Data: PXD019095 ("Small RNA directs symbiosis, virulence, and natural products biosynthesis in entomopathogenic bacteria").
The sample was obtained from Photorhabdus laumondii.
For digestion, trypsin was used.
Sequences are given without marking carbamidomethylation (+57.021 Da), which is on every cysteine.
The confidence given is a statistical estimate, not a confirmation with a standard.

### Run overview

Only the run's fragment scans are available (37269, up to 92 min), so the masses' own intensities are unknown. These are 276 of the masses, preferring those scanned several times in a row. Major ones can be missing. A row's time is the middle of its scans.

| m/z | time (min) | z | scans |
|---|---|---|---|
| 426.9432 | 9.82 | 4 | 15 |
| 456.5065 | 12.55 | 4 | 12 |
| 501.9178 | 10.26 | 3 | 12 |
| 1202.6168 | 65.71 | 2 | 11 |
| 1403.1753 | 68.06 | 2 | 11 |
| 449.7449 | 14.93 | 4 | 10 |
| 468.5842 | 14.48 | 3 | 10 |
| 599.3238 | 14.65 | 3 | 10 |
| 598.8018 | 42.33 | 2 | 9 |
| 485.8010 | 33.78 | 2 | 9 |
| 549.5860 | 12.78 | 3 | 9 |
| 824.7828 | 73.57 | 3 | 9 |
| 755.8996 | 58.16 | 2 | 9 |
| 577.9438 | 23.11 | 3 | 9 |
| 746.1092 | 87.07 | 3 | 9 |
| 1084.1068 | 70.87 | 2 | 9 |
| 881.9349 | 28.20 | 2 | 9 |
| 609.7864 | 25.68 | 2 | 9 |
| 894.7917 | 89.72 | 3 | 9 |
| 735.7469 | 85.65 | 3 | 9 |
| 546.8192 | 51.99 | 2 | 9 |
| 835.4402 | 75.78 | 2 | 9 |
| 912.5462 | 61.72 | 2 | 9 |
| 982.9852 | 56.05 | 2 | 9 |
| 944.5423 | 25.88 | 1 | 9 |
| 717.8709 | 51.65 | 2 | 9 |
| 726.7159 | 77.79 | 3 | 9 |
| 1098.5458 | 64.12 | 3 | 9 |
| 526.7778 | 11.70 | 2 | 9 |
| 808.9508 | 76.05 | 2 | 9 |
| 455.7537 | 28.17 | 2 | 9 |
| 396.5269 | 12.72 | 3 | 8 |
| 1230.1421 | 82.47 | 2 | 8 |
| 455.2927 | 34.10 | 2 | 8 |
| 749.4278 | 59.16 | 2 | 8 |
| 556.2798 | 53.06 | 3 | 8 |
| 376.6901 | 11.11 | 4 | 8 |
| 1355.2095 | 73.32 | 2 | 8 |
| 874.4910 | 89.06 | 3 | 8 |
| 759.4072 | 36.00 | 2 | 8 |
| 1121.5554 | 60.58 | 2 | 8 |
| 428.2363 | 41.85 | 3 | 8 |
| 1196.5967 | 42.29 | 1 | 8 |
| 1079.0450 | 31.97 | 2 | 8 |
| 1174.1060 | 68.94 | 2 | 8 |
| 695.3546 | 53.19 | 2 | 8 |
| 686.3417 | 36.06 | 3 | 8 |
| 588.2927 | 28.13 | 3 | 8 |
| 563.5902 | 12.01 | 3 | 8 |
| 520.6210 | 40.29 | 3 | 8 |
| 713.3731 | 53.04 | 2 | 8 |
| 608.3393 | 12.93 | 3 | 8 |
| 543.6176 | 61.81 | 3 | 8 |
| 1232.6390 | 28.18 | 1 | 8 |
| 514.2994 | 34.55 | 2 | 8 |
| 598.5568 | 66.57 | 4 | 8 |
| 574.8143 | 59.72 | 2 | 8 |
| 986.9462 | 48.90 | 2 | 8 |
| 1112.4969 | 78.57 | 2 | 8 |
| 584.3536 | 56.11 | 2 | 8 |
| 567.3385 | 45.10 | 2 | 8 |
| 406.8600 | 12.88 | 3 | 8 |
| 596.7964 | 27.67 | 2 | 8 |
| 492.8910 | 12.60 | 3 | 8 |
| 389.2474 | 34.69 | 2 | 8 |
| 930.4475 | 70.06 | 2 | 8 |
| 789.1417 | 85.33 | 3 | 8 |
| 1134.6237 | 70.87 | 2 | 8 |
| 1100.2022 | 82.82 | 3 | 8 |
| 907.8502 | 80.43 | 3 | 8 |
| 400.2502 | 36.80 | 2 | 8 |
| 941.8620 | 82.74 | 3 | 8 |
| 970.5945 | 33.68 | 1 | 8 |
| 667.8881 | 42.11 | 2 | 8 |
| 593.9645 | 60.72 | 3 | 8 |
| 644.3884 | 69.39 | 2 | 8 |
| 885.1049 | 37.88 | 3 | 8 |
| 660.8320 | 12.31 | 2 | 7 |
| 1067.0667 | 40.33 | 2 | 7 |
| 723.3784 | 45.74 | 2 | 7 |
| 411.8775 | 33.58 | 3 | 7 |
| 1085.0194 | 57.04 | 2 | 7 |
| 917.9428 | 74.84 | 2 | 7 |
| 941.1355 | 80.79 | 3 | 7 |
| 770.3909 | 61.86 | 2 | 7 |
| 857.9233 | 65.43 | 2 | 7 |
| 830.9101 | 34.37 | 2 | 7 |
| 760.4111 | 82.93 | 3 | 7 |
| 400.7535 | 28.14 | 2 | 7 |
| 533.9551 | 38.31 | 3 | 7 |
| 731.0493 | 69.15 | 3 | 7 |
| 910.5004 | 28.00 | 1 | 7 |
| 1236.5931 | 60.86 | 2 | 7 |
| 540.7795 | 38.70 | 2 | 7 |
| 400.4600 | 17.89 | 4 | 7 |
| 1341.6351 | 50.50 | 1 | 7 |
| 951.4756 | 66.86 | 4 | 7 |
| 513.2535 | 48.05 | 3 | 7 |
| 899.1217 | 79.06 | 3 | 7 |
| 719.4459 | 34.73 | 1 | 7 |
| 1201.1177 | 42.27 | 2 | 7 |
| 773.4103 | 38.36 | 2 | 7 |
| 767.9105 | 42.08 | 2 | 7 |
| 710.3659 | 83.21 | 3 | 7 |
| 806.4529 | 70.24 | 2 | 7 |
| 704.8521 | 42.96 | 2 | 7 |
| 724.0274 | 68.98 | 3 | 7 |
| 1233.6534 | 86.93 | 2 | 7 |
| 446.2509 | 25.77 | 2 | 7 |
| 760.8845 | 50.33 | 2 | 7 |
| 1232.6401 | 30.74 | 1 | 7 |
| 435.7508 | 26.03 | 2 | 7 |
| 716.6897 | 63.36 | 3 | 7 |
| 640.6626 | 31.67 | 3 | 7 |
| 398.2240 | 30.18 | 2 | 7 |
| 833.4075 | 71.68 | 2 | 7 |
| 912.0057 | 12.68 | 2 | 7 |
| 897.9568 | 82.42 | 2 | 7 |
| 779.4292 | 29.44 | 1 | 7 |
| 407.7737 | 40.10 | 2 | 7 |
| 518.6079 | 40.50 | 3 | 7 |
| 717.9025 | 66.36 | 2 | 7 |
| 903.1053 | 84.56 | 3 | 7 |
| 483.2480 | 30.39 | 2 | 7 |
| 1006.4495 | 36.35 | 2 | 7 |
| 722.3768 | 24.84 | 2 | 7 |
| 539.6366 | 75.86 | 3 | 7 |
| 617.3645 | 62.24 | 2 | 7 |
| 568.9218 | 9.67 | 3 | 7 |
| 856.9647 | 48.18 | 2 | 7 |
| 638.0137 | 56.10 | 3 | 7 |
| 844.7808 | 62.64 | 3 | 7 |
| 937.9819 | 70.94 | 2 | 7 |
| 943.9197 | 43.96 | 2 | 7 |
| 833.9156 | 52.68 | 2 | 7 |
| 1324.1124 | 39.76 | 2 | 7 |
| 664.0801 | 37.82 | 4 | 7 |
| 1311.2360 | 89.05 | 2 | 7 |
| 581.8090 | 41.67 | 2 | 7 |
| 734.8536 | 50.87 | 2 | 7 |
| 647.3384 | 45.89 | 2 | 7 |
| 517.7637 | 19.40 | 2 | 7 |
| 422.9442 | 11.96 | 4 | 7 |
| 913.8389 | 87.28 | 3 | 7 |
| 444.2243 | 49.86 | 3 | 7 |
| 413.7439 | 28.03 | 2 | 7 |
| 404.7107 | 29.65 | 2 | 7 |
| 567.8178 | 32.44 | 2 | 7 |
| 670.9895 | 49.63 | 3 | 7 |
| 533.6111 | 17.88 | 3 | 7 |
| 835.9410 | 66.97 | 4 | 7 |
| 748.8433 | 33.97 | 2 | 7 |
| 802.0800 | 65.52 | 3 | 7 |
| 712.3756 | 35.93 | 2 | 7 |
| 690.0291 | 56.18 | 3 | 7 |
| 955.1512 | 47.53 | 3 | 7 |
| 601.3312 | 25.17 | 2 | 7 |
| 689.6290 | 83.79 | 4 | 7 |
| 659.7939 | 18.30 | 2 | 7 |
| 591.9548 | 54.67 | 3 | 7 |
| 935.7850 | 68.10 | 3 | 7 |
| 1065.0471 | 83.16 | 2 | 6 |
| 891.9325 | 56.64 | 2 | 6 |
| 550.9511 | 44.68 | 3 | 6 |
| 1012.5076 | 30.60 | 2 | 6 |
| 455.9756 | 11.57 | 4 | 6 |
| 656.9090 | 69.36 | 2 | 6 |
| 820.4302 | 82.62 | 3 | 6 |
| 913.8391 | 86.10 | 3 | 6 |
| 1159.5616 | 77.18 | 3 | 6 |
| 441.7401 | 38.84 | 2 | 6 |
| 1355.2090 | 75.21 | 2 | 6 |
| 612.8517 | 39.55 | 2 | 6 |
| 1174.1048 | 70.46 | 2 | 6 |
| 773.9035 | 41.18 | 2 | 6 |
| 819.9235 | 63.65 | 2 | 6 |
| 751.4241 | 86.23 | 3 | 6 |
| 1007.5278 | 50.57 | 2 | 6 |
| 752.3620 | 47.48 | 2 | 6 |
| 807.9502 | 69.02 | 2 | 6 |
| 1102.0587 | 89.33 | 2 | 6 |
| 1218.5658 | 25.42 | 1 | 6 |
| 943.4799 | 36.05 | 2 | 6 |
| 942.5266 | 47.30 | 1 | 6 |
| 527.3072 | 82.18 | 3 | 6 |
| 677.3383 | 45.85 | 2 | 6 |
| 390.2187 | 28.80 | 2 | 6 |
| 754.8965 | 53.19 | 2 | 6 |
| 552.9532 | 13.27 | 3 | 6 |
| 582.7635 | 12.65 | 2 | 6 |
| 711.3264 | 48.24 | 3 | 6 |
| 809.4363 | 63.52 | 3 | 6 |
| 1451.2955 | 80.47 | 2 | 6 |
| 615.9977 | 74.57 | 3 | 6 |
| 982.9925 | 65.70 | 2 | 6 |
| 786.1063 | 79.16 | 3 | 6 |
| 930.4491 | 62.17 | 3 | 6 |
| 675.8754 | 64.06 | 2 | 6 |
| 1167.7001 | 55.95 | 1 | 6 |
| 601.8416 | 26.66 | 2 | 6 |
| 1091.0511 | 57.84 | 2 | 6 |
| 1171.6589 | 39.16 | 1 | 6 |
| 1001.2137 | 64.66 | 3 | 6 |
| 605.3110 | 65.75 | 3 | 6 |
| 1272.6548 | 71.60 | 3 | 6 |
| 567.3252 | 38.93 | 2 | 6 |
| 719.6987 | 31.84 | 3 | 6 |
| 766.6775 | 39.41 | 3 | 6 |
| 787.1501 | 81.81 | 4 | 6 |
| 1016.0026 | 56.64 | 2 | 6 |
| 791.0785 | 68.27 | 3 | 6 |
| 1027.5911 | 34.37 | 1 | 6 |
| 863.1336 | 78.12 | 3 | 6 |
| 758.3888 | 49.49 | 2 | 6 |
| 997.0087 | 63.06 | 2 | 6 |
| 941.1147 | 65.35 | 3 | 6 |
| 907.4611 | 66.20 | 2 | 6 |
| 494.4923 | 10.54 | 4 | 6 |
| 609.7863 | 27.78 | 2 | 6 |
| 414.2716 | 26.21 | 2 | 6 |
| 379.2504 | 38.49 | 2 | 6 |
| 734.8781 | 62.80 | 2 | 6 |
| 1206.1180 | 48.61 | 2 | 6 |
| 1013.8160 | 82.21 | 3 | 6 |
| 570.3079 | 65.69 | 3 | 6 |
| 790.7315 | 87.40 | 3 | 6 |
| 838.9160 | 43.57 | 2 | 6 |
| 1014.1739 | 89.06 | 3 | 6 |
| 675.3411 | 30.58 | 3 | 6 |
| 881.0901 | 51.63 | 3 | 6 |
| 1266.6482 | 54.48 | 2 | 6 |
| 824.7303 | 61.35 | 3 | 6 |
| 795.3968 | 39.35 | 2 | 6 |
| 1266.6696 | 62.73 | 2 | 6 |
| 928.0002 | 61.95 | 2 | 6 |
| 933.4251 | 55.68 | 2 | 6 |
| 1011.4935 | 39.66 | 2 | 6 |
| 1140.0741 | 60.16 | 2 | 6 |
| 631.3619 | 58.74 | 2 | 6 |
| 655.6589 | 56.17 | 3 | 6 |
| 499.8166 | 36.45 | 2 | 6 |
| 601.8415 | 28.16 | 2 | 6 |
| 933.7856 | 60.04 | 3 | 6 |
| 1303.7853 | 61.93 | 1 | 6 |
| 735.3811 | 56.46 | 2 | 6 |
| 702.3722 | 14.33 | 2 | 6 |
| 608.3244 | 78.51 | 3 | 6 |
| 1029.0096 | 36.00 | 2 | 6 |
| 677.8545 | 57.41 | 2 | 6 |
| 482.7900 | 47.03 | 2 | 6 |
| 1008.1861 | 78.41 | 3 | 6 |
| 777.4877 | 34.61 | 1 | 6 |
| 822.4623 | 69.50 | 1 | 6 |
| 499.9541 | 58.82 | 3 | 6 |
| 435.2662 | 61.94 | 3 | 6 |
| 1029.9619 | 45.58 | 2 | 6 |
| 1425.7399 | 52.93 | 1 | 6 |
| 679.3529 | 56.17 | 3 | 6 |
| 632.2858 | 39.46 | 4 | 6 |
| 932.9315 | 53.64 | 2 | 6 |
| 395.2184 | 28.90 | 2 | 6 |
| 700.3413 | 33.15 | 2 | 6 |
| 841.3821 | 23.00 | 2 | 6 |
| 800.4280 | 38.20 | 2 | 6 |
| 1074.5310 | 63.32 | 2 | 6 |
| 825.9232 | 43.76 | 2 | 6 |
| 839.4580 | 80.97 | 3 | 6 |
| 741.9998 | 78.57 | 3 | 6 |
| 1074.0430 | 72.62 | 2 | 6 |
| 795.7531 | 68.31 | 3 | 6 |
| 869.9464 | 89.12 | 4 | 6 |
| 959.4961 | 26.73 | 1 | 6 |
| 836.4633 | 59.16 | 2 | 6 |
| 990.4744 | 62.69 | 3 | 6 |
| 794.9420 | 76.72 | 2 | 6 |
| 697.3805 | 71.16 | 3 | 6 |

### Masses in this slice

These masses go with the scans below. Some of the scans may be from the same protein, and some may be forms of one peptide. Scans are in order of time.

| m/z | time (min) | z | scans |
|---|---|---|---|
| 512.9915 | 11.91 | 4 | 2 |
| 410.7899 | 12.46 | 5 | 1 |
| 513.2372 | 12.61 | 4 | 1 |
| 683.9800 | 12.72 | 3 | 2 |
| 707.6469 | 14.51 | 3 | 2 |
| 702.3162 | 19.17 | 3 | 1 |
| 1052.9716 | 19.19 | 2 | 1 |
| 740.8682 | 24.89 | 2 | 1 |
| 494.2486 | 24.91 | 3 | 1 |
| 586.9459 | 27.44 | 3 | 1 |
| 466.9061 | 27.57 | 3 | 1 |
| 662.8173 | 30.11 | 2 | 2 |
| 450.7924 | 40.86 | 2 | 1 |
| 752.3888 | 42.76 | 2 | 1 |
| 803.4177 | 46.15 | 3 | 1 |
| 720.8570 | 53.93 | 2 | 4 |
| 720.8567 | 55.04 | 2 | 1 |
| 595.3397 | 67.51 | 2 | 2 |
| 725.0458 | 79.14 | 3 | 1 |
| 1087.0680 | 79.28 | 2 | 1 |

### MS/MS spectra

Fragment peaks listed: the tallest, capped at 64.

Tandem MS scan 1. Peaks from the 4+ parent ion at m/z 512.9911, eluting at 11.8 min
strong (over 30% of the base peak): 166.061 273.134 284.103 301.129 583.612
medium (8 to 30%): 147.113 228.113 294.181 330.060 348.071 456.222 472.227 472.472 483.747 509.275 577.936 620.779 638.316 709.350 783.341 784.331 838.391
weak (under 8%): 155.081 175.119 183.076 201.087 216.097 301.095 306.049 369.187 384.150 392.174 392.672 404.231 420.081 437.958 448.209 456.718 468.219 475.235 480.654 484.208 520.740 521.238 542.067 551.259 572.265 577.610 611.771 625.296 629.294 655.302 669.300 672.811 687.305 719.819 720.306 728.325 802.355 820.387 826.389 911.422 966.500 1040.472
Explained peaks: y1 +K at 147.113; y2 +F at 294.181; y4 +SQ at 509.275; y5 +E at 638.316; y6 +A at 709.350; y7 +E at 838.391; y8 +K at 966.500; y8^2 at 483.747; y14^2 at 826.389; y14^3 at 551.259; y15^3 +P at 583.612; y15^4 at 437.958; y16^3 +H at 629.294; y16^4 at 472.227; b2 +YH at 301.129; b5 +PDR at 669.300; b6 +N at 783.341; b6^2 at 392.174; b7 +Q at 911.422; y3-18 at 404.231; y7-18 at 820.387; y8-17^2 at 475.235; y11-17^2 at 625.296; a2 at 273.134; int. EA-18 at 183.076; int. EA at 201.087; int. SQ at 216.097; int. PDR at 369.187; y16^4 iso1 at 472.472
Candidate: YHPDRNQGDKEAESQFK, confident
From: Chaperone protein DnaJ (dnaJ, Q7N8Y3)

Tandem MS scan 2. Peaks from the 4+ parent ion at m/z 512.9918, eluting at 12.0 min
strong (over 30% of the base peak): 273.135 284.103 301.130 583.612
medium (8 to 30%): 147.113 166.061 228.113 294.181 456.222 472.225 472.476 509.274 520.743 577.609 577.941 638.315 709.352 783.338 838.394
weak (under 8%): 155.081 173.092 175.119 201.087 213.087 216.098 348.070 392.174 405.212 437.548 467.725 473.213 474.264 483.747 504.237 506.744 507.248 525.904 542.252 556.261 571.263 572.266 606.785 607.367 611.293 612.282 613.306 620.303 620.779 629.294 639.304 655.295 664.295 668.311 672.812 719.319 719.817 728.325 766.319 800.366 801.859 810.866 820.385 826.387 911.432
The same precursor as scan 1 and at about the same time. Recurring here: scan 1's y5, y6, y7, y8^2, y14^2, y15^3, y16^3 and y16^4.
Explained peaks: y1 +K at 147.113; y2 +F at 294.181; y4 +SQ at 509.274; y5 +E at 638.315; y6 +A at 709.352; y7 +E at 838.394; y8^2 +K at 483.747; y14^2 at 826.387; y15^3 +P at 583.612; y16^3 +H at 629.294; y16^4 at 472.225; b2 +YH at 301.130; y3-17 at 405.212; y5-18 at 620.303; y7-18 at 820.385; a2 at 273.135; int. EA-28 at 173.092; int. EA at 201.087; int. PD at 213.087; int. SQ at 216.098; int. PDRNQ at 611.293; int. PDRNQG at 668.311; y16^4 iso1 at 472.476
Candidate: YHPDRNQGDKEAESQFK, confident
From: Chaperone protein DnaJ (dnaJ, Q7N8Y3)

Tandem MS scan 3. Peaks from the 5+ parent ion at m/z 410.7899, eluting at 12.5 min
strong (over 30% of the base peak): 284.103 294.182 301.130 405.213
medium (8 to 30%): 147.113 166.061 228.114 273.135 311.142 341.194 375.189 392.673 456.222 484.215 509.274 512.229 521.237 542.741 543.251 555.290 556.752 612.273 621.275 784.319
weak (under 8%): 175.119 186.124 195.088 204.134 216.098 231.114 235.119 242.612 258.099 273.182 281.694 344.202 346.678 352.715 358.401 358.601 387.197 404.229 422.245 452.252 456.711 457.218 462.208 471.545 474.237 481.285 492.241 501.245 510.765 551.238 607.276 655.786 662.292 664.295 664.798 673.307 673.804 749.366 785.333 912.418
Against scan 2, the neutral mass is about 0.98 Da heavier. Recurring here: that scan's b2, y1, y2 and y4.
Explained peaks: y1 +K at 147.113; y2 +F at 294.182; y3 +Q at 422.245; y4 +S at 509.274; b2 +YH at 301.130; b6^2 at 392.673; b12^3 at 471.545; y3-18 at 404.229; y3-17 at 405.213; y4-17 at 492.241; b11-18^2 at 662.292; a2 at 273.135; int. SQ at 216.098; int. HP at 235.119; int. RN(deam)QG at 457.218; int. PDRN(deam) at 484.215; int. PDRN(deam)Q at 612.273
Candidate: YHPDRN(deam)QGDKEAESQFK, probable; else YHPDR(cit)NQGDKEAESQFK, unlikely
From: Chaperone protein DnaJ (dnaJ, Q7N8Y3)

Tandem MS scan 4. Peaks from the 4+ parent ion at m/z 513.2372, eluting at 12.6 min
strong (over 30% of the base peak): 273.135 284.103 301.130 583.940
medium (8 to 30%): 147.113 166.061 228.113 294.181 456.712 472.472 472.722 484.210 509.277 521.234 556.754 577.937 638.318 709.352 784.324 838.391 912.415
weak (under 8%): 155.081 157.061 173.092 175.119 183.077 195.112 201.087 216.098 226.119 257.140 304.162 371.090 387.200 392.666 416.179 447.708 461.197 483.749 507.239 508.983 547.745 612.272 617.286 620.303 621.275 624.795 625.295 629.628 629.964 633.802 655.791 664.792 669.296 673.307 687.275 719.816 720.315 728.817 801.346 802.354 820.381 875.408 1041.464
Same neutral mass as scan 3, at another charge and at about the same time. Shared peaks include that scan's b2, b6^2, y1, y2 and y4.
Explained peaks: y1 +K at 147.113; y2 +F at 294.181; y4 +SQ at 509.277; y5 +E at 638.318; y6 +A at 709.352; y7 +E at 838.391; y8^2 +K at 483.749; y11^2 +QGD at 633.802; y15^2 at 875.408; y15^3 at 583.940; y16^3 +H at 629.628; y16^4 at 472.472; b2 +YH at 301.130; b6 at 784.324; b6^2 at 392.666; y5-18 at 620.303; y7-18 at 820.381; y11-18^2 at 624.795; y11-17^2 at 625.295; a2 at 273.135; precursor-17^4 at 508.983; int. EA-28 at 173.092; int. EA-18 at 183.077; int. EA at 201.087; int. SQ at 216.098; int. AESQ at 416.179; int. PDRN(deam) at 484.210; int. PDRN(deam)Q at 612.272; int. PDRN(deam)QG at 669.296; y16^4 iso1 at 472.722; y16^3 iso1 at 629.964
Candidate: YHPDRN(deam)QGDKEAESQFK, probable; else YHPDR(cit)NQGDKEAESQFK, unlikely
From: Chaperone protein DnaJ (dnaJ, Q7N8Y3)

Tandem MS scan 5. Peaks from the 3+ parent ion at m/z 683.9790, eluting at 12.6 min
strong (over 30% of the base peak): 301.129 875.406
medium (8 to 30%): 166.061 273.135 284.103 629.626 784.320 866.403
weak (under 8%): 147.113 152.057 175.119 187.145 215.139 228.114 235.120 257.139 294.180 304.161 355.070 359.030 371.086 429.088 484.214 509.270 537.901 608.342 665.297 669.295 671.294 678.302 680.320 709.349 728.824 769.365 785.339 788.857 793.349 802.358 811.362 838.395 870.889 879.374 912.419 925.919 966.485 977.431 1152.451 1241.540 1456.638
The same neutral mass as scan 3, in a different charge state and at about the same time. The peaks in common include scan 3's b2, y1, y2 and y4.
Explained peaks: y1 +K at 147.113; y2 +F at 294.180; y4 +SQ at 509.270; y6 +AE at 709.349; y7 +E at 838.395; y8 +K at 966.485; y13^2 at 769.365; y15^2 +PD at 875.406; y16^3 +H at 629.626; b2 +YH at 301.129; b11^2 at 671.294; y15-18^2 at 866.403; a2 at 273.135; precursor-17^3 at 678.302; int. HP at 235.120; int. PDRN(deam) at 484.214; int. PDRN(deam)QG at 669.295
Candidate: YHPDRN(deam)QGDKEAESQFK, probable; else YHPDR(cit)NQGDKEAESQFK, unlikely; else YHPDRNQ(deam)GDKEAESQFK, unlikely
From: Chaperone protein DnaJ (dnaJ, Q7N8Y3)

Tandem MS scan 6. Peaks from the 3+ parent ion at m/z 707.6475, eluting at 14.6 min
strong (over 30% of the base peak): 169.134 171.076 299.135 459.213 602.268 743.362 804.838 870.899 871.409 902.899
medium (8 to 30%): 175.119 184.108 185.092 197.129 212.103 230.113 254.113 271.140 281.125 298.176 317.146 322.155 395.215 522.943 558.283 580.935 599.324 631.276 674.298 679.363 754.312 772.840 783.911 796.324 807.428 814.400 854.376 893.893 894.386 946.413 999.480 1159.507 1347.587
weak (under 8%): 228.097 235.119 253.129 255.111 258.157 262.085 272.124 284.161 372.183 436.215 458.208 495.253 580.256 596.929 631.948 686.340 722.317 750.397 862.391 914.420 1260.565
Explained peaks: y1 +R at 175.119; y2 +M(ox) at 322.155; y3 +H at 459.213; y4 +V at 558.283; y5 +Q at 686.340; y6 +G at 743.362; y6^2 at 372.183; y7 +A at 814.400; y8^2 +G at 436.215; y9 +Q at 999.480; y10 +C at 1159.507; y10^2 at 580.256; y11 +T at 1260.565; y12 +S at 1347.587; y12^2 at 674.298; y13^2 +C at 754.312; y14^2 +T at 804.838; y15^2 +V at 854.376; y16^2 +P at 902.899; y17^2 +S at 946.413; y17^3 at 631.276; b3 +AGT at 230.113; b4 +S at 317.146; y2-64 at 258.157; y3-64 at 395.215; y6-64 at 679.363; y7-64 at 750.397; y8-64 at 807.428; y13-64^2 at 722.317; y14-64^2 at 772.840; y14-17^2 at 796.324; y16-64^2 at 870.899; y16-18^2 at 893.893; y16-17^2 at 894.386; y17-64^2 at 914.420; b3-18 at 212.103; b4-18 at 299.135; b6-18 at 495.253; int. PV-28 at 169.134; int. SP at 185.092; int. PV at 197.129; int. TC at 262.085; int. SPV at 284.161; int. PVT at 298.176; int. PVTC at 458.208; y16-64^2 iso1 at 871.409
Candidate: AGTSPVTCSTCQGAGQVHM(ox)R, confident
From: Chaperone protein DnaJ (dnaJ, Q7N8Y3)

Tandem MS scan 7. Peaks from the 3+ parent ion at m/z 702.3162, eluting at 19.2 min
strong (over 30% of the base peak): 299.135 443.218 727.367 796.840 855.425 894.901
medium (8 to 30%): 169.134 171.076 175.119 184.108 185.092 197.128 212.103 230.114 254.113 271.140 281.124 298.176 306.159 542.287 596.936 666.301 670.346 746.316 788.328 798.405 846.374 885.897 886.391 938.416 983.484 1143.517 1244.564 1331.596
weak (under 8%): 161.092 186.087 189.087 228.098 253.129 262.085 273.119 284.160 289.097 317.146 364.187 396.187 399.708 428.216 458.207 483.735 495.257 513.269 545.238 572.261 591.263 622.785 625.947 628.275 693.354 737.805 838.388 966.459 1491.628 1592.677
Relative to scan 6, this peptide measures about 15.99 Da lighter. The peaks in common include scan 6's b3, b4 and y1. Shifted by that mass: that scan's y2 to 306.159, y3 to 443.218, y4 to 542.287, y5 to 670.346, y6 to 727.367.
Explained peaks: y1 +R at 175.119; y2 +M at 306.159; y3 +H at 443.218; y4 +V at 542.287; y5 +Q at 670.346; y6 +G at 727.367; y6^2 at 364.187; y7 +A at 798.405; y7^2 at 399.708; y8 +G at 855.425; y8^2 at 428.216; y9 +Q at 983.484; y10 +C at 1143.517; y10^2 at 572.261; y11 +T at 1244.564; y11^2 at 622.785; y12 +S at 1331.596; y12^2 at 666.301; y13 +C at 1491.628; y13^2 at 746.316; y14 +T at 1592.677; y14^2 at 796.840; y15^2 +V at 846.374; y16^2 +P at 894.901; y17^2 +S at 938.416; y17^3 at 625.947; b3 +AGT at 230.114; b4 +S at 317.146; b6 +PV at 513.269; y9-17 at 966.459; y9-17^2 at 483.735; y13-17^2 at 737.805; y14-17^2 at 788.328; y16-18^2 at 885.897; y16-17^2 at 886.391; b3-18 at 212.103; b4-18 at 299.135; b5-18 at 396.187; b6-18 at 495.257; int. TS-28 at 161.092; int. PV-28 at 169.134; int. TS-18 at 171.076; int. SP at 185.092; int. QG at 186.087; int. TS at 189.087; int. PV at 197.128; int. TC at 262.085; int. SPV at 284.160; int. CQ at 289.097; int. PVT at 298.176; int. PVTC at 458.207; int. PVTCS at 545.238
Candidate: AGTSPVTCSTCQGAGQVHMR, confident
From: Chaperone protein DnaJ (dnaJ, Q7N8Y3)

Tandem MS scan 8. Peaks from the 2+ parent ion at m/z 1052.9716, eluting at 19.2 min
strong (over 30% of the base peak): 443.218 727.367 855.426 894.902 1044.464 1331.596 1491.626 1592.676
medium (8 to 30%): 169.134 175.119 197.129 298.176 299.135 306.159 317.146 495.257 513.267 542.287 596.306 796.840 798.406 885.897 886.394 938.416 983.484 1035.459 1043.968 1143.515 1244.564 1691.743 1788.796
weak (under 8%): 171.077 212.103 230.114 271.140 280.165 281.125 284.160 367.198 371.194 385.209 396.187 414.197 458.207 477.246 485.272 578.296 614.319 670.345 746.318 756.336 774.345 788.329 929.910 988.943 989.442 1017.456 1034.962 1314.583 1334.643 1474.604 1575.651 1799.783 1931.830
The same neutral mass as scan 7, at another charge and at about the same time. Shared peaks include scan 7's y11, y12, y13, y13^2, y14, y14^2, y16^2 and y17^2.
Explained peaks: y1 +R at 175.119; y2 +M at 306.159; y3 +H at 443.218; y4 +V at 542.287; y5 +Q at 670.345; y6 +G at 727.367; y7 +A at 798.406; y8 +G at 855.426; y9 +Q at 983.484; y10 +C at 1143.515; y11 +T at 1244.564; y12 +S at 1331.596; y13 +C at 1491.626; y13^2 at 746.318; y14 +T at 1592.676; y14^2 at 796.840; y15 +V at 1691.743; y16 +P at 1788.796; y16^2 at 894.902; y17^2 +S at 938.416; y18^2 +T at 988.943; y19^2 +G at 1017.456; b3 +AGT at 230.114; b4 +S at 317.146; b5 +P at 414.197; b6 +V at 513.267; b7 +T at 614.319; b8 +C at 774.345; b18 at 1799.783; y13-17 at 1474.604; y14-17 at 1575.651; y14-17^2 at 788.329; y16-18^2 at 885.897; y16-17^2 at 886.394; y17-17^2 at 929.910; b3-18 at 212.103; b4-18 at 299.135; b5-18 at 396.187; b6-18 at 495.257; b7-18 at 596.306; b8-18 at 756.336; a6 at 485.272; precursor-18^2 at 1043.968; precursor-17^2 at 1044.464; int. PV-28 at 169.134; int. PV at 197.129; int. PVT-18 at 280.165; int. SPV at 284.160; int. PVT at 298.176; int. TSPV at 385.209; int. PVTC at 458.207; y18^2 iso1 at 989.442
Candidate: AGTSPVTCSTCQGAGQVHMR, confident
From: Chaperone protein DnaJ (dnaJ, Q7N8Y3)

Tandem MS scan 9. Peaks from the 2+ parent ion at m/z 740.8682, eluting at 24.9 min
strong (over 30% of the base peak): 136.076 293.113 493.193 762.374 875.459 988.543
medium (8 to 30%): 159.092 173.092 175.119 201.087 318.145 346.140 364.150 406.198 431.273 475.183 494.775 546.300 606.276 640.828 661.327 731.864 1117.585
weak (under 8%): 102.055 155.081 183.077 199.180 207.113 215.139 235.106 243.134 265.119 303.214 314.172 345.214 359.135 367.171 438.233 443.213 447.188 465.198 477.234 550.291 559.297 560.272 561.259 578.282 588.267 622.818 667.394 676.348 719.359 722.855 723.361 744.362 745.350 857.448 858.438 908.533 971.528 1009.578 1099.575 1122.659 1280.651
Explained peaks: y1 +R at 175.119; y2 +K at 303.214; y3 +Q at 431.273; y4 +D at 546.300; y5 +D at 661.327; y6 +T at 762.374; y7 +L at 875.459; y7^2 at 438.233; y8 +I at 988.543; y8^2 at 494.775; y9 +E at 1117.585; y9^2 at 559.297; y10 +Y at 1280.651; y10^2 at 640.828; y11^2 +A at 676.348; b2 +EA at 201.087; b3 +Y at 364.150; b4 +E at 493.193; b5 +I at 606.276; b6 +L at 719.359; y6-18 at 744.362; y6-17 at 745.350; y7-18 at 857.448; y7-17 at 858.438; y9-18 at 1099.575; y9-18^2 at 550.291; b2-18 at 183.077; b3-18 at 346.140; b4-18 at 475.183; b5-18 at 588.267; a1 at 102.055; a2 at 173.092; a4 at 465.198; a5 at 578.282; precursor-18^2 at 731.864; int. AY-28 at 207.113; int. LT at 215.139; int. AY at 235.106; int. EI at 243.134; int. YE-28 at 265.119; int. YE at 293.113; int. YEI at 406.198; int. AYEI at 477.234; Y immonium at 136.076
Candidate: EAYEILTDDQKR, confident
From: Chaperone protein DnaJ (dnaJ, Q7N8Y3)

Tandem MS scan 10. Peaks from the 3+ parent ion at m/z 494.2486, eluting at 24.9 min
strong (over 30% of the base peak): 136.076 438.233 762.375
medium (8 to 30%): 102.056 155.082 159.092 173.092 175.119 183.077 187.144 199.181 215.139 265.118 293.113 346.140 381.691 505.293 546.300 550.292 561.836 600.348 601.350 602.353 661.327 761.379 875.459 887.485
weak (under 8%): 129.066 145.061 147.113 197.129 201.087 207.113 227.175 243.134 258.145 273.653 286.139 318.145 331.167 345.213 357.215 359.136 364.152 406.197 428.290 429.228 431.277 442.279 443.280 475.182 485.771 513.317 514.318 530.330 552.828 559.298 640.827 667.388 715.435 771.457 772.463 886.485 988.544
Same neutral mass as scan 9, in a different charge state and at about the same time. The peaks in common include scan 9's y4, y5, y6, y7, y7^2, y8, y9^2 and y10^2.
Explained peaks: y1 +R at 175.119; y3 +QK at 431.277; y4 +D at 546.300; y4^2 at 273.653; y5 +D at 661.327; y5^2 at 331.167; y6 +T at 762.375; y6^2 at 381.691; y7 +L at 875.459; y7^2 at 438.233; y8 +I at 988.544; y9^2 +E at 559.298; y10^2 +Y at 640.827; b2 +EA at 201.087; b3 +Y at 364.152; y7-18^2 at 429.228; y8-18^2 at 485.771; y9-18^2 at 550.292; b2-18 at 183.077; b3-18 at 346.140; b4-18 at 475.182; a1 at 102.056; a2 at 173.092; int. LT-28 at 187.144; int. LT-18 at 197.129; int. IL-28 at 199.181; int. LT at 215.139; int. IL at 227.175; int. EI at 243.134; int. YE-28 at 265.118; int. YE at 293.113; int. YEI at 406.197; Y immonium at 136.076
Candidate: EAYEILTDDQKR, confident
From: Chaperone protein DnaJ (dnaJ, Q7N8Y3)

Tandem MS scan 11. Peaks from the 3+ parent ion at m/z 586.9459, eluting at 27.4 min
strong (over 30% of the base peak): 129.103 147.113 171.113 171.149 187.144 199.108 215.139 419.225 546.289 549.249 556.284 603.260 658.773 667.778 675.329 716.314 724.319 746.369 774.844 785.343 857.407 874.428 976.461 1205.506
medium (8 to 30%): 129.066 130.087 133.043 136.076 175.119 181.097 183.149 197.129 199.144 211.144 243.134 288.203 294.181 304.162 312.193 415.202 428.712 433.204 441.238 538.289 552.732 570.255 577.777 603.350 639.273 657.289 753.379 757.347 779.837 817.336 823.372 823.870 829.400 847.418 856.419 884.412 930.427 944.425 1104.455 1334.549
Explained peaks: y1 +K at 147.113; y5 at 419.225; y6 +H at 556.284; y7 +C at 716.314; y8 +I at 829.400; y8^2 at 415.202; y9 +D at 944.425; y10 +C at 1104.455; y10^2 at 552.732; y11 +T at 1205.506; y11^2 at 603.260; y12 +E at 1334.549; y12^2 at 667.778; y13^2 +L at 724.319; y14^2 +T at 774.844; y15^2 +P at 823.372; y15^3 at 549.249; b2 +IP at 211.144; b3 +T at 312.193; b8 at 930.427; y1-18 at 129.103; y1-17 at 130.087; y12-18^2 at 658.773; b3-18 at 294.181; a2 at 183.149; int. PTLE at 441.238; C(cam) immonium at 133.043; y15^2 iso1 at 823.870
Candidate: IPTLETCDICHGSGAK, confident
From: Chaperone protein DnaJ (dnaJ, Q7N8Y3)

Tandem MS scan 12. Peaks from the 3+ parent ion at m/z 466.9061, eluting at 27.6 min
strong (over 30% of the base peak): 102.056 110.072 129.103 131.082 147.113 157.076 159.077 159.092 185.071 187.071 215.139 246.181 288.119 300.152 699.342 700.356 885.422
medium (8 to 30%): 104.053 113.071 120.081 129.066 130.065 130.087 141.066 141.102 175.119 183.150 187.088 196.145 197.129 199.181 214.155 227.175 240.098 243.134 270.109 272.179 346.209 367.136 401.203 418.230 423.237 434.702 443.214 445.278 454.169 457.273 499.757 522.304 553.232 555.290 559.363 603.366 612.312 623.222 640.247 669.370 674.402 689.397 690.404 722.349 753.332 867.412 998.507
Explained peaks: y1 +K at 147.113; y2 +V at 246.181; y4 +GD at 418.230; y5 +H at 555.290; y6 +G at 612.312; y7 +S at 699.342; y8 +W at 885.422; y8^2 at 443.214; y9 +L at 998.507; y9^2 at 499.757; b2 +TG at 159.077; b3 +E at 288.119; b4 +I at 401.203; y1-18 at 129.103; y1-17 at 130.087; y8-18 at 867.412; y8-17^2 at 434.702; b2-18 at 141.066; b3-18 at 270.109; a2 at 131.082; int. GE at 187.071; int. IL-28 at 199.181; int. EI-28 at 215.139; int. IL at 227.175; int. EI at 243.134; int. GEI at 300.152; int. GHGD at 367.136; E immonium at 102.056; H immonium at 110.072; W immonium at 159.092; y7 iso1 at 700.356
Candidate: TGEILWSGHGDVK, confident
From: Penicillin-binding protein activator LpoB (lpoB, Q7N395)

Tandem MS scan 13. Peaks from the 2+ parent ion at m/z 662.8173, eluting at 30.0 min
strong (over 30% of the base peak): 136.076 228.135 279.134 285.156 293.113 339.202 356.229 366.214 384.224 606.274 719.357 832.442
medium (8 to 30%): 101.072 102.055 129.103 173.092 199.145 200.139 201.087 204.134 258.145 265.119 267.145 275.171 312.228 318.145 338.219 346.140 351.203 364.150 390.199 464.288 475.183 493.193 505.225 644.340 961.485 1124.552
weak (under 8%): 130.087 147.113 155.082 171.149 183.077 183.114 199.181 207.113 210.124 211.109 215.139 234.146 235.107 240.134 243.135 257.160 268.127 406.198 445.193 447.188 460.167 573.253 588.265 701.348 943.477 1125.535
Against scan 9, this peptide measures about 156.10 Da lighter. The peaks in common include that scan's b2, b3, b4, b5 and b6. Moved by the same mass: that scan's y2 to 147.113 (y1 here), y3 to 275.171 (y2 here), y4 to 390.199 (y3 here), y5 to 505.225 (y4 here), y8 to 832.442 (y7 here).
Explained peaks: y1 +K at 147.113; y2 +Q at 275.171; y3 +D at 390.199; y4 +D at 505.225; y7 +ILT at 832.442; y8 +E at 961.485; y9 +Y at 1124.552; b2 +EA at 201.087; b3 +Y at 364.150; b4 +E at 493.193; b5 +I at 606.274; b6 +L at 719.357; y1-18 at 129.103; y1-17 at 130.087; y2-18 at 257.160; y2-17 at 258.145; y8-18 at 943.477; b2-18 at 183.077; b3-18 at 346.140; b4-18 at 475.183; b5-18 at 588.265; b6-18 at 701.348; a1 at 102.055; a2 at 173.092; int. YEI at 406.198; int. LTDD at 445.193; int. TDDQ at 460.167; Q immonium at 101.072; Y immonium at 136.076
Candidate: EAYEILTDDQK, confident
From: Chaperone protein DnaJ (dnaJ, Q7N8Y3)

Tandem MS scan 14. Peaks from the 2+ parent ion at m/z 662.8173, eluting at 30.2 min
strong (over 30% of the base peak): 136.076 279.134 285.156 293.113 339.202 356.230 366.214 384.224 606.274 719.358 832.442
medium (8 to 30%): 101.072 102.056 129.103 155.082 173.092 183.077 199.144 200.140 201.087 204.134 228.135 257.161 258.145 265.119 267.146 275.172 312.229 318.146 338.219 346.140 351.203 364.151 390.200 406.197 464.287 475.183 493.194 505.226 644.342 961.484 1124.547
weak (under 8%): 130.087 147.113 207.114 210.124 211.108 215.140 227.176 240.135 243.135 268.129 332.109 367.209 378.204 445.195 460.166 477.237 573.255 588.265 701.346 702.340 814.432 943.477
Same precursor as scan 13 and at about the same time. Shared peaks include that scan's b6, y1, y2, y3, y4, y7, y8 and y9.
Explained peaks: y1 +K at 147.113; y2 +Q at 275.172; y3 +D at 390.200; y4 +D at 505.226; y7 +ILT at 832.442; y8 +E at 961.484; y9 +Y at 1124.547; b2 +EA at 201.087; b3 +Y at 364.151; b4 +E at 493.194; b5 +I at 606.274; b6 +L at 719.358; y1-18 at 129.103; y1-17 at 130.087; y2-18 at 257.161; y2-17 at 258.145; y7-18 at 814.432; y8-18 at 943.477; b2-18 at 183.077; b3-18 at 346.140; b4-18 at 475.183; b5-18 at 588.265; b6-18 at 701.346; a1 at 102.056; a2 at 173.092; int. LT at 215.140; int. IL at 227.176; int. EI at 243.135; int. YE-28 at 265.119; int. YE at 293.113; int. TDD at 332.109; int. YEI at 406.197; int. LTDD at 445.195; int. TDDQ at 460.166; int. AYEI at 477.237; Q immonium at 101.072; Y immonium at 136.076; b6-18 iso1 at 702.340
Candidate: EAYEILTDDQK, confident
From: Chaperone protein DnaJ (dnaJ, Q7N8Y3)

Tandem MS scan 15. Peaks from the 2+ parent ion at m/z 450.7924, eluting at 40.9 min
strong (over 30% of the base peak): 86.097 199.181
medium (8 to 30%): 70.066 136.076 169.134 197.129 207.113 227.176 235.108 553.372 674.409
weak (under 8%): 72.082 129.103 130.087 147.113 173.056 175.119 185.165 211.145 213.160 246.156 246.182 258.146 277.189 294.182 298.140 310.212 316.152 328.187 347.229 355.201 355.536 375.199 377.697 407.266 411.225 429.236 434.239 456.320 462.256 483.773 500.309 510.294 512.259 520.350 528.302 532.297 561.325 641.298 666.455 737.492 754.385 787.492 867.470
Explained peaks: y1 +K at 147.113; y2 +V at 246.182; y3 +T at 347.229; y4 +D at 462.256; y5 +V at 561.325; y6 +L at 674.409; y7 +L at 787.492; b2 +LL at 227.176; y1-18 at 129.103; y1-17 at 130.087; a2 at 199.181; int. LV-28 at 185.165; int. LV at 213.160; int. VDT-18 at 298.140; int. VDT at 316.152; int. LVD at 328.187; int. LVDT at 429.236; V immonium at 72.082; L/I immonium at 86.097
Candidate: LLLVDTVK, confident
From: Penicillin-binding protein activator LpoB (lpoB, Q7N395)
Likely interfering peptide: DGIPVLLEHEAR (3+), giving b2 at 173.056; y1 at 175.119; y2 at 246.156; y3 at 375.199; y4 at 512.259; y5 at 641.298; y6 at 754.385; y7 at 867.470

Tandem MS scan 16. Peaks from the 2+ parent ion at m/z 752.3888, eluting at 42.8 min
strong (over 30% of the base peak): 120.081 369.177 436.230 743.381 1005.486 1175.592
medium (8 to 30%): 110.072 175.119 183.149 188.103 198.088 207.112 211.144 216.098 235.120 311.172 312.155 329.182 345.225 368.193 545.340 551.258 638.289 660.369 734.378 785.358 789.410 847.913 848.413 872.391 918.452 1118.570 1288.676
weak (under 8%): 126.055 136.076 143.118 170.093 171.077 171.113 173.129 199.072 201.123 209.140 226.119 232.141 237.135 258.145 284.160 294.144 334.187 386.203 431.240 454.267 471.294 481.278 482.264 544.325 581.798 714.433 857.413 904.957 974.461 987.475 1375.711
Explained peaks: y1 +R at 175.119; y3 +GL at 345.225; y5 +SL at 545.340; y6 +D at 660.369; y7 +E at 789.410; y8 +E at 918.452; y9 +S at 1005.486; y10 +L at 1118.570; y11 +G at 1175.592; y12 +L at 1288.676; y13 +S at 1375.711; b2 +QS at 216.098; b3 +L at 329.182; b4 +G at 386.203; y9-18 at 987.475; b2-18 at 198.088; b2-17 at 199.072; b3-18 at 311.172; b3-17 at 312.155; b4-18 at 368.193; b4-17 at 369.177; b5-18 at 481.278; b5-17 at 482.264; a2 at 188.103; precursor-18^2 at 743.381; int. LG-28 at 143.118; int. LG at 171.113; int. SL-28 at 173.129; int. SL at 201.123; int. SLG at 258.145
Candidate: QSLGLSEEDSLGLR, confident
From: Penicillin-binding protein activator LpoB (lpoB, Q7N395)

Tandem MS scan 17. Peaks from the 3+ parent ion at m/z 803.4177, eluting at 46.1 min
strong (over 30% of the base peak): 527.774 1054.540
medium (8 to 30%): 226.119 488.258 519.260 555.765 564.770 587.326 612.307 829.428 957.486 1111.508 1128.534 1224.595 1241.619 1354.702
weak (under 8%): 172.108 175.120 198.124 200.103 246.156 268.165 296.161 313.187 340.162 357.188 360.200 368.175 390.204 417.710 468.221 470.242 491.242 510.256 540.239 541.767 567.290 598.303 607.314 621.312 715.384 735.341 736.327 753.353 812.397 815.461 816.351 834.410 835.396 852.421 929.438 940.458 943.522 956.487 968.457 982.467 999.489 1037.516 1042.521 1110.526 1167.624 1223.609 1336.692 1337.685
Explained peaks: y1 +R at 175.120; y2 +A at 246.156; y3 +N at 360.200; y4 +Q at 488.258; y5 +V at 587.326; y6 +Q at 715.384; y7 +N at 829.428; y8 +Q at 957.486; y9 +P at 1054.540; y9^2 at 527.774; y10 +I at 1167.624; b2 +QA at 200.103; b3 +I at 313.187; b7 at 753.353; b8 +V at 852.421; b9 +F at 999.489; b10 +E at 1128.534; b10^2 at 564.770; b11 +L at 1241.619; b11^2 at 621.312; b12 +I at 1354.702; y4-18 at 470.242; y7-17 at 812.397; y8-17 at 940.458; y9-17 at 1037.516; y9-17^2 at 519.260; b3-17 at 296.161; b7-18 at 735.341; b7-17 at 736.327; b7-18^2 at 368.175; b8-18 at 834.410; b8-17 at 835.396; b8-18^2 at 417.710; b9-17 at 982.467; b9-18^2 at 491.242; b10-18 at 1110.526; b10-17 at 1111.508; b10-18^2 at 555.765; b11-18 at 1223.609; b11-17 at 1224.595; b11-18^2 at 612.307; b12-18 at 1336.692; b12-17 at 1337.685; a2 at 172.108; int. PQ-28 at 198.124; int. PQ at 226.119; int. PQN at 340.162; int. FEL at 390.204; int. PQNQ at 468.221; int. PQNQV at 567.290
Candidate: QAISSEHVFELIPQNQVQNAR, confident
From: Penicillin-binding protein activator LpoB (lpoB, Q7N395)

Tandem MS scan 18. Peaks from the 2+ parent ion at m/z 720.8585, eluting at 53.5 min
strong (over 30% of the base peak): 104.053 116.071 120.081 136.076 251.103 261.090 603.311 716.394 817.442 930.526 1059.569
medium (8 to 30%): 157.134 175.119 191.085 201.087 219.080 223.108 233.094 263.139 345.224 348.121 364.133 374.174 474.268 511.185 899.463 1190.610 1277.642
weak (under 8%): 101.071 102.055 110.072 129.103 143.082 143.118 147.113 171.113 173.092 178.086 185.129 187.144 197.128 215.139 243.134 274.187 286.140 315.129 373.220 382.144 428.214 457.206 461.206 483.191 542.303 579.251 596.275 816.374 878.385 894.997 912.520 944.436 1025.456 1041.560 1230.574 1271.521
Explained peaks: y1 +R at 175.119; y2 +V at 274.187; y3 +A at 345.224; y4 +E at 474.268; y5 +E at 603.311; y6 +L at 716.394; y7 +T at 817.442; y8 +L at 930.526; y9 +E at 1059.569; y10 +M at 1190.610; y11 +S at 1277.642; b2 +YS at 251.103; b3 +M at 382.144; b4 +E at 511.185; y8-18 at 912.520; y9-18 at 1041.560; b2-18 at 233.094; b3-18 at 364.133; a2 at 223.108; a4 at 483.191; int. AV-28 at 143.118; int. AV at 171.113; int. EA-28 at 173.092; int. LT-28 at 187.144; int. SM-28 at 191.085; int. LT-18 at 197.128; int. EA at 201.087; int. LT at 215.139; int. SM at 219.080; int. EL at 243.134; int. ME at 261.090; int. SME at 348.121; int. MEL at 374.174; int. SMEL at 461.206; E immonium at 102.055; M immonium at 104.053; Y immonium at 136.076
Candidate: YSMELTLEEAVR, confident
From: Chaperone protein DnaJ (dnaJ, Q7N8Y3)

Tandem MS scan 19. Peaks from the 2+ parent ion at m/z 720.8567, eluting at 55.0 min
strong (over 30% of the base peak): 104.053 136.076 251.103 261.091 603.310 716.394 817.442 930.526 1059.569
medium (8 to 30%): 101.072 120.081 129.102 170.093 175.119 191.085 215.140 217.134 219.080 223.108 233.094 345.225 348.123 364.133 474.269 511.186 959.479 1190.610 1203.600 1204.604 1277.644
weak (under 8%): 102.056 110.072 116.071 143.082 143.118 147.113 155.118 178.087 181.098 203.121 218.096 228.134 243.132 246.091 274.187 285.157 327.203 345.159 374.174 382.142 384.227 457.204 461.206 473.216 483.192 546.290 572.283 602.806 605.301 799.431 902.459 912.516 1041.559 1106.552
Same precursor as scan 18, but 2 min later. Shared peaks include that scan's y4, y5, y6, y7, y8, y9, y10 and y11.
Explained peaks: y1 +R at 175.119; y2 +V at 274.187; y3 +A at 345.225; y4 +E at 474.269; y5 +E at 603.310; y6 +L at 716.394; y7 +T at 817.442; y8 +L at 930.526; y9 +E at 1059.569; y10 +M at 1190.610; y11 +S at 1277.644; b2 +YS at 251.103; b3 +M at 382.142; b4 +E at 511.186; y7-18 at 799.431; y8-18 at 912.516; y9-18 at 1041.559; b2-18 at 233.094; b3-18 at 364.133; a2 at 223.108; a4 at 483.192; int. SM-28 at 191.085; int. LT at 215.140; int. SM at 219.080; int. EL at 243.132; int. ME at 261.091; int. SME at 348.123; int. MEL at 374.174; int. SMEL at 461.206; E immonium at 102.056; M immonium at 104.053; Y immonium at 136.076
Candidate: YSMELTLEEAVR, confident
From: Chaperone protein DnaJ (dnaJ, Q7N8Y3)
Likely interfering peptide: NMVGAVVGVQPFGGEGLSGTGPK (3+), giving y1 at 147.113; b2 at 246.091; b3 at 345.159; b5 at 473.216; y6 at 546.290; b6 at 572.283; y10 at 902.459; y11 at 959.479; y12 at 1106.552; y13 at 1203.600

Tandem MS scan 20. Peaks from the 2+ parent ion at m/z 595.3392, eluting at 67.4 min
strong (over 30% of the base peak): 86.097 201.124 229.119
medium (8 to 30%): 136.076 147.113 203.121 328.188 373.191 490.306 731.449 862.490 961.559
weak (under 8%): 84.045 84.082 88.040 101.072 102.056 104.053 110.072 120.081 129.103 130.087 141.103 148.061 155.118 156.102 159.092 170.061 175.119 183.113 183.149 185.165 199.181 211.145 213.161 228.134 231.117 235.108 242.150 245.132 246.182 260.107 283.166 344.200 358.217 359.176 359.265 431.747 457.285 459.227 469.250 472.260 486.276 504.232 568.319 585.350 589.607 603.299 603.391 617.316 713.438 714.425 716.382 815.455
Explained peaks: y1 +K at 147.113; y2 +V at 246.182; y3 +L at 359.265; y4 +M at 490.306; y5 +L at 603.391; y6 +Q at 731.449; y7 +M at 862.490; y7^2 at 431.747; y8 +V at 961.559; b2 +DI at 229.119; b3 +V at 328.188; b4 +M at 459.227; y1-18 at 129.103; y1-17 at 130.087; y6-17 at 714.425; a1 at 88.040; a2 at 201.124; int. IV-28 at 185.165; int. VM-28 at 203.121; int. IV at 213.161; int. VM at 231.117; int. QL at 242.150; int. LM at 245.132; int. MQ at 260.107; int. IVM at 344.200; int. LML at 358.217; int. VMQ at 359.176; int. MQL at 373.191; int. LMLV at 457.285; int. IVMQ at 472.260; int. QLML at 486.276; int. MQLM at 504.232; Q-17 immonium at 84.045; K-17 immonium at 84.082; L/I immonium at 86.097; Q immonium at 101.072; M immonium at 104.053
Candidate: DIVMQLMLVK, confident
From: Penicillin-binding protein activator LpoB (lpoB, Q7N395)

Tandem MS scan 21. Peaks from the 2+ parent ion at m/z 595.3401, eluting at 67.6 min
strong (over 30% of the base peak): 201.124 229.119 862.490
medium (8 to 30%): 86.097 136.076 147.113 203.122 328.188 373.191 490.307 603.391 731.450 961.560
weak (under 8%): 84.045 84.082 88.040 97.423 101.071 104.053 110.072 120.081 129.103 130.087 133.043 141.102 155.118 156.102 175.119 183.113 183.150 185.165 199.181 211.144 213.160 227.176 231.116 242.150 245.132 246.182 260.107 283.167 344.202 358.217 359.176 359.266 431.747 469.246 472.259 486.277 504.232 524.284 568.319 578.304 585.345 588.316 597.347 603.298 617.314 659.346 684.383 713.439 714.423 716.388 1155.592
The same precursor as scan 20 and at about the same time. Shared peaks include scan 20's y2, y3, y4, y5, y6, y7, y7^2 and y8.
Explained peaks: y1 +K at 147.113; y2 +V at 246.182; y3 +L at 359.266; y4 +M at 490.307; y5 +L at 603.391; y6 +Q at 731.450; y7 +M at 862.490; y7^2 at 431.747; y8 +V at 961.560; b2 +DI at 229.119; b3 +V at 328.188; y1-18 at 129.103; y1-17 at 130.087; y6-17 at 714.423; a1 at 88.040; a2 at 201.124; int. IV-28 at 185.165; int. VM-28 at 203.122; int. IV at 213.160; int. VM at 231.116; int. QL at 242.150; int. LM at 245.132; int. MQ at 260.107; int. IVM at 344.202; int. LML at 358.217; int. VMQ at 359.176; int. MQL at 373.191; int. IVMQ at 472.259; int. QLML at 486.277; int. MQLM at 504.232; Q-17 immonium at 84.045; K-17 immonium at 84.082; L/I immonium at 86.097; Q immonium at 101.071; M immonium at 104.053
Candidate: DIVMQLMLVK, confident
From: Penicillin-binding protein activator LpoB (lpoB, Q7N395)

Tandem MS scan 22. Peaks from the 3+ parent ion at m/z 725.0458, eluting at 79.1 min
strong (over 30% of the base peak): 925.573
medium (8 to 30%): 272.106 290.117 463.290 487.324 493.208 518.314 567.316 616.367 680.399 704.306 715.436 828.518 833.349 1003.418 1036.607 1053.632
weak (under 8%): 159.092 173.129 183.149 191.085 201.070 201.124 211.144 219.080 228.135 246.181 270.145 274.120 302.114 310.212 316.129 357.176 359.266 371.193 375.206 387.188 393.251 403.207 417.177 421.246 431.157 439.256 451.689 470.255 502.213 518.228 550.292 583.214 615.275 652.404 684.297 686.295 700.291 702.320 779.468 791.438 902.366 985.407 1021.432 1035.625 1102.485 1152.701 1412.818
Explained peaks: y2 +VK at 246.181; y3 +L at 359.266; y4 +Q at 487.324; y5 +E at 616.367; y6 +V at 715.436; y7 +L at 828.518; y8 +P at 925.573; y8^2 at 463.290; y9 +Q at 1053.632; y10 +V at 1152.701; b2 +MS at 219.080; b3 +A at 290.117; b5 +ID at 518.228; b6 +W at 704.306; b7 +E at 833.349; b9 +ST at 1021.432; y9-18 at 1035.625; y9-17 at 1036.607; y9-18^2 at 518.314; b2-18 at 201.070; b3-18 at 272.106; b6-18 at 686.295; b8-18 at 902.366; b9-18 at 1003.418; b10-18 at 1102.485; a2 at 191.085; int. TV-28 at 173.129; int. PL-28 at 183.149; int. TV at 201.124; int. PL at 211.144; int. VQ at 228.135; int. DW-28 at 274.120; int. DW at 302.114; int. PLV at 310.212; int. WE at 316.129; int. VEQ at 357.176; int. EQL at 371.193; int. SAID at 387.188; int. DWE at 431.157; int. PLVE at 439.256; int. LVEQ at 470.255; int. PLVEQ at 567.316; int. PLVEQL at 680.399; W immonium at 159.092
Candidate: MSAIDWESTVQPLVEQLVK, confident
From: Penicillin-binding protein activator LpoB (lpoB, Q7N395)

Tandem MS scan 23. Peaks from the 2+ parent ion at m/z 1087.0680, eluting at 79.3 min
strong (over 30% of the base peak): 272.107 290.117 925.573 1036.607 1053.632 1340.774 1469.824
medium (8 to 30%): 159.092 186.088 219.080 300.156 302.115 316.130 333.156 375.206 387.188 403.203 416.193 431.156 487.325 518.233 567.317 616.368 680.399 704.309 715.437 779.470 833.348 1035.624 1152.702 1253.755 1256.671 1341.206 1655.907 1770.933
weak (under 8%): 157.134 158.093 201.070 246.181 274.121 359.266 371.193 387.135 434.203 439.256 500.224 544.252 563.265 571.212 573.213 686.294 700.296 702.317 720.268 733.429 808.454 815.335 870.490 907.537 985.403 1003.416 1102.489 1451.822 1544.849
The same neutral mass as scan 22, at another charge and at about the same time. Recurring here: that scan's y2, y3, y4, y5, y6, y8, y9 and y10.
Explained peaks: y2 +VK at 246.181; y3 +L at 359.266; y4 +Q at 487.325; y5 +E at 616.368; y6 +V at 715.437; y8 +PL at 925.573; y9 +Q at 1053.632; y10 +V at 1152.702; y11 +T at 1253.755; y12 +S at 1340.774; y13 +E at 1469.824; y14 +W at 1655.907; y15 +D at 1770.933; b2 +MS at 219.080; b3 +A at 290.117; b4 +I at 403.203; b5 +D at 518.233; b6 +W at 704.309; b7 +E at 833.348; y9-18 at 1035.624; y9-17 at 1036.607; y13-18 at 1451.822; b2-18 at 201.070; b3-18 at 272.107; b6-18 at 686.294; b7-18 at 815.335; b9-18 at 1003.416; b10-18 at 1102.489; a4 at 375.206; int. DW-28 at 274.121; int. AID at 300.156; int. DW at 302.115; int. WE at 316.130; int. EQL at 371.193; int. SAID at 387.188; int. DWE at 431.156; int. PLVE at 439.256; int. PLVEQ at 567.317; int. PLVEQL at 680.399; W immonium at 159.092
Candidate: MSAIDWESTVQPLVEQLVK, confident
From: Penicillin-binding protein activator LpoB (lpoB, Q7N395)
Likely interfering peptide: NAFTFPAPVTNVENDVATLELFHGPTLAFK (3+), giving b2 at 186.088; b3 at 333.156; b4 at 434.203; y7 at 733.429; y8 at 870.490; y14 at 1544.849

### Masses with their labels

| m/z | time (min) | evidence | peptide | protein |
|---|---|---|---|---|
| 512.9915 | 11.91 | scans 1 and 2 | YHPDRNQGDKEAESQFK | dnaJ |
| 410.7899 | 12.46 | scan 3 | YHPDRN(deam)QGDKEAESQFK (site uncertain) | dnaJ |
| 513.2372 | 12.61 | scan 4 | YHPDRN(deam)QGDKEAESQFK (site uncertain) | dnaJ |
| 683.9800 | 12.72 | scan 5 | YHPDRN(deam)QGDKEAESQFK (site uncertain) | dnaJ |
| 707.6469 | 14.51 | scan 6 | AGTSPVTCSTCQGAGQVHM(ox)R | dnaJ |
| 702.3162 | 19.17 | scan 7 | AGTSPVTCSTCQGAGQVHMR | dnaJ |
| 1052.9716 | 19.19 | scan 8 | AGTSPVTCSTCQGAGQVHMR | dnaJ |
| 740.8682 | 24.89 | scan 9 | EAYEILTDDQKR | dnaJ |
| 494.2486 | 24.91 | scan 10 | EAYEILTDDQKR | dnaJ |
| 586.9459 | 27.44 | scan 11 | IPTLETCDICHGSGAK | dnaJ |
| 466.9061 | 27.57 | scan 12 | TGEILWSGHGDVK | lpoB |
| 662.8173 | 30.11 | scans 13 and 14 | EAYEILTDDQK | dnaJ |
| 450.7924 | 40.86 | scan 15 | LLLVDTVK | lpoB |
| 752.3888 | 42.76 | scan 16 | QSLGLSEEDSLGLR | lpoB |
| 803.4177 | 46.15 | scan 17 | QAISSEHVFELIPQNQVQNAR | lpoB |
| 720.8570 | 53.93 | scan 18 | YSMELTLEEAVR | dnaJ |
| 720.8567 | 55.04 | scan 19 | YSMELTLEEAVR | dnaJ |
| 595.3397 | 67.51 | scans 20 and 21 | DIVMQLMLVK | lpoB |
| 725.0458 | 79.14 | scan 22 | MSAIDWESTVQPLVEQLVK | lpoB |
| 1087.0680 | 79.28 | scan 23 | MSAIDWESTVQPLVEQLVK | lpoB |

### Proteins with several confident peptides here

- Scans 1, 2, 3, 4, 5, 6, 7, 8, 9, 10, 11, 13, 14, 18 and 19: 6 peptides of Chaperone protein DnaJ (dnaJ, Q7N8Y3). These scans cover residues 32-48, 52-63, 115-126 and 134-169 of its 372 residues.
- Scans 12, 15, 16, 17, 20, 21, 22 and 23: 6 peptides of Penicillin-binding protein activator LpoB (lpoB, Q7N395). These scans cover residues 53-71, 80-87, 105-139 and 167-189 of its 189 residues.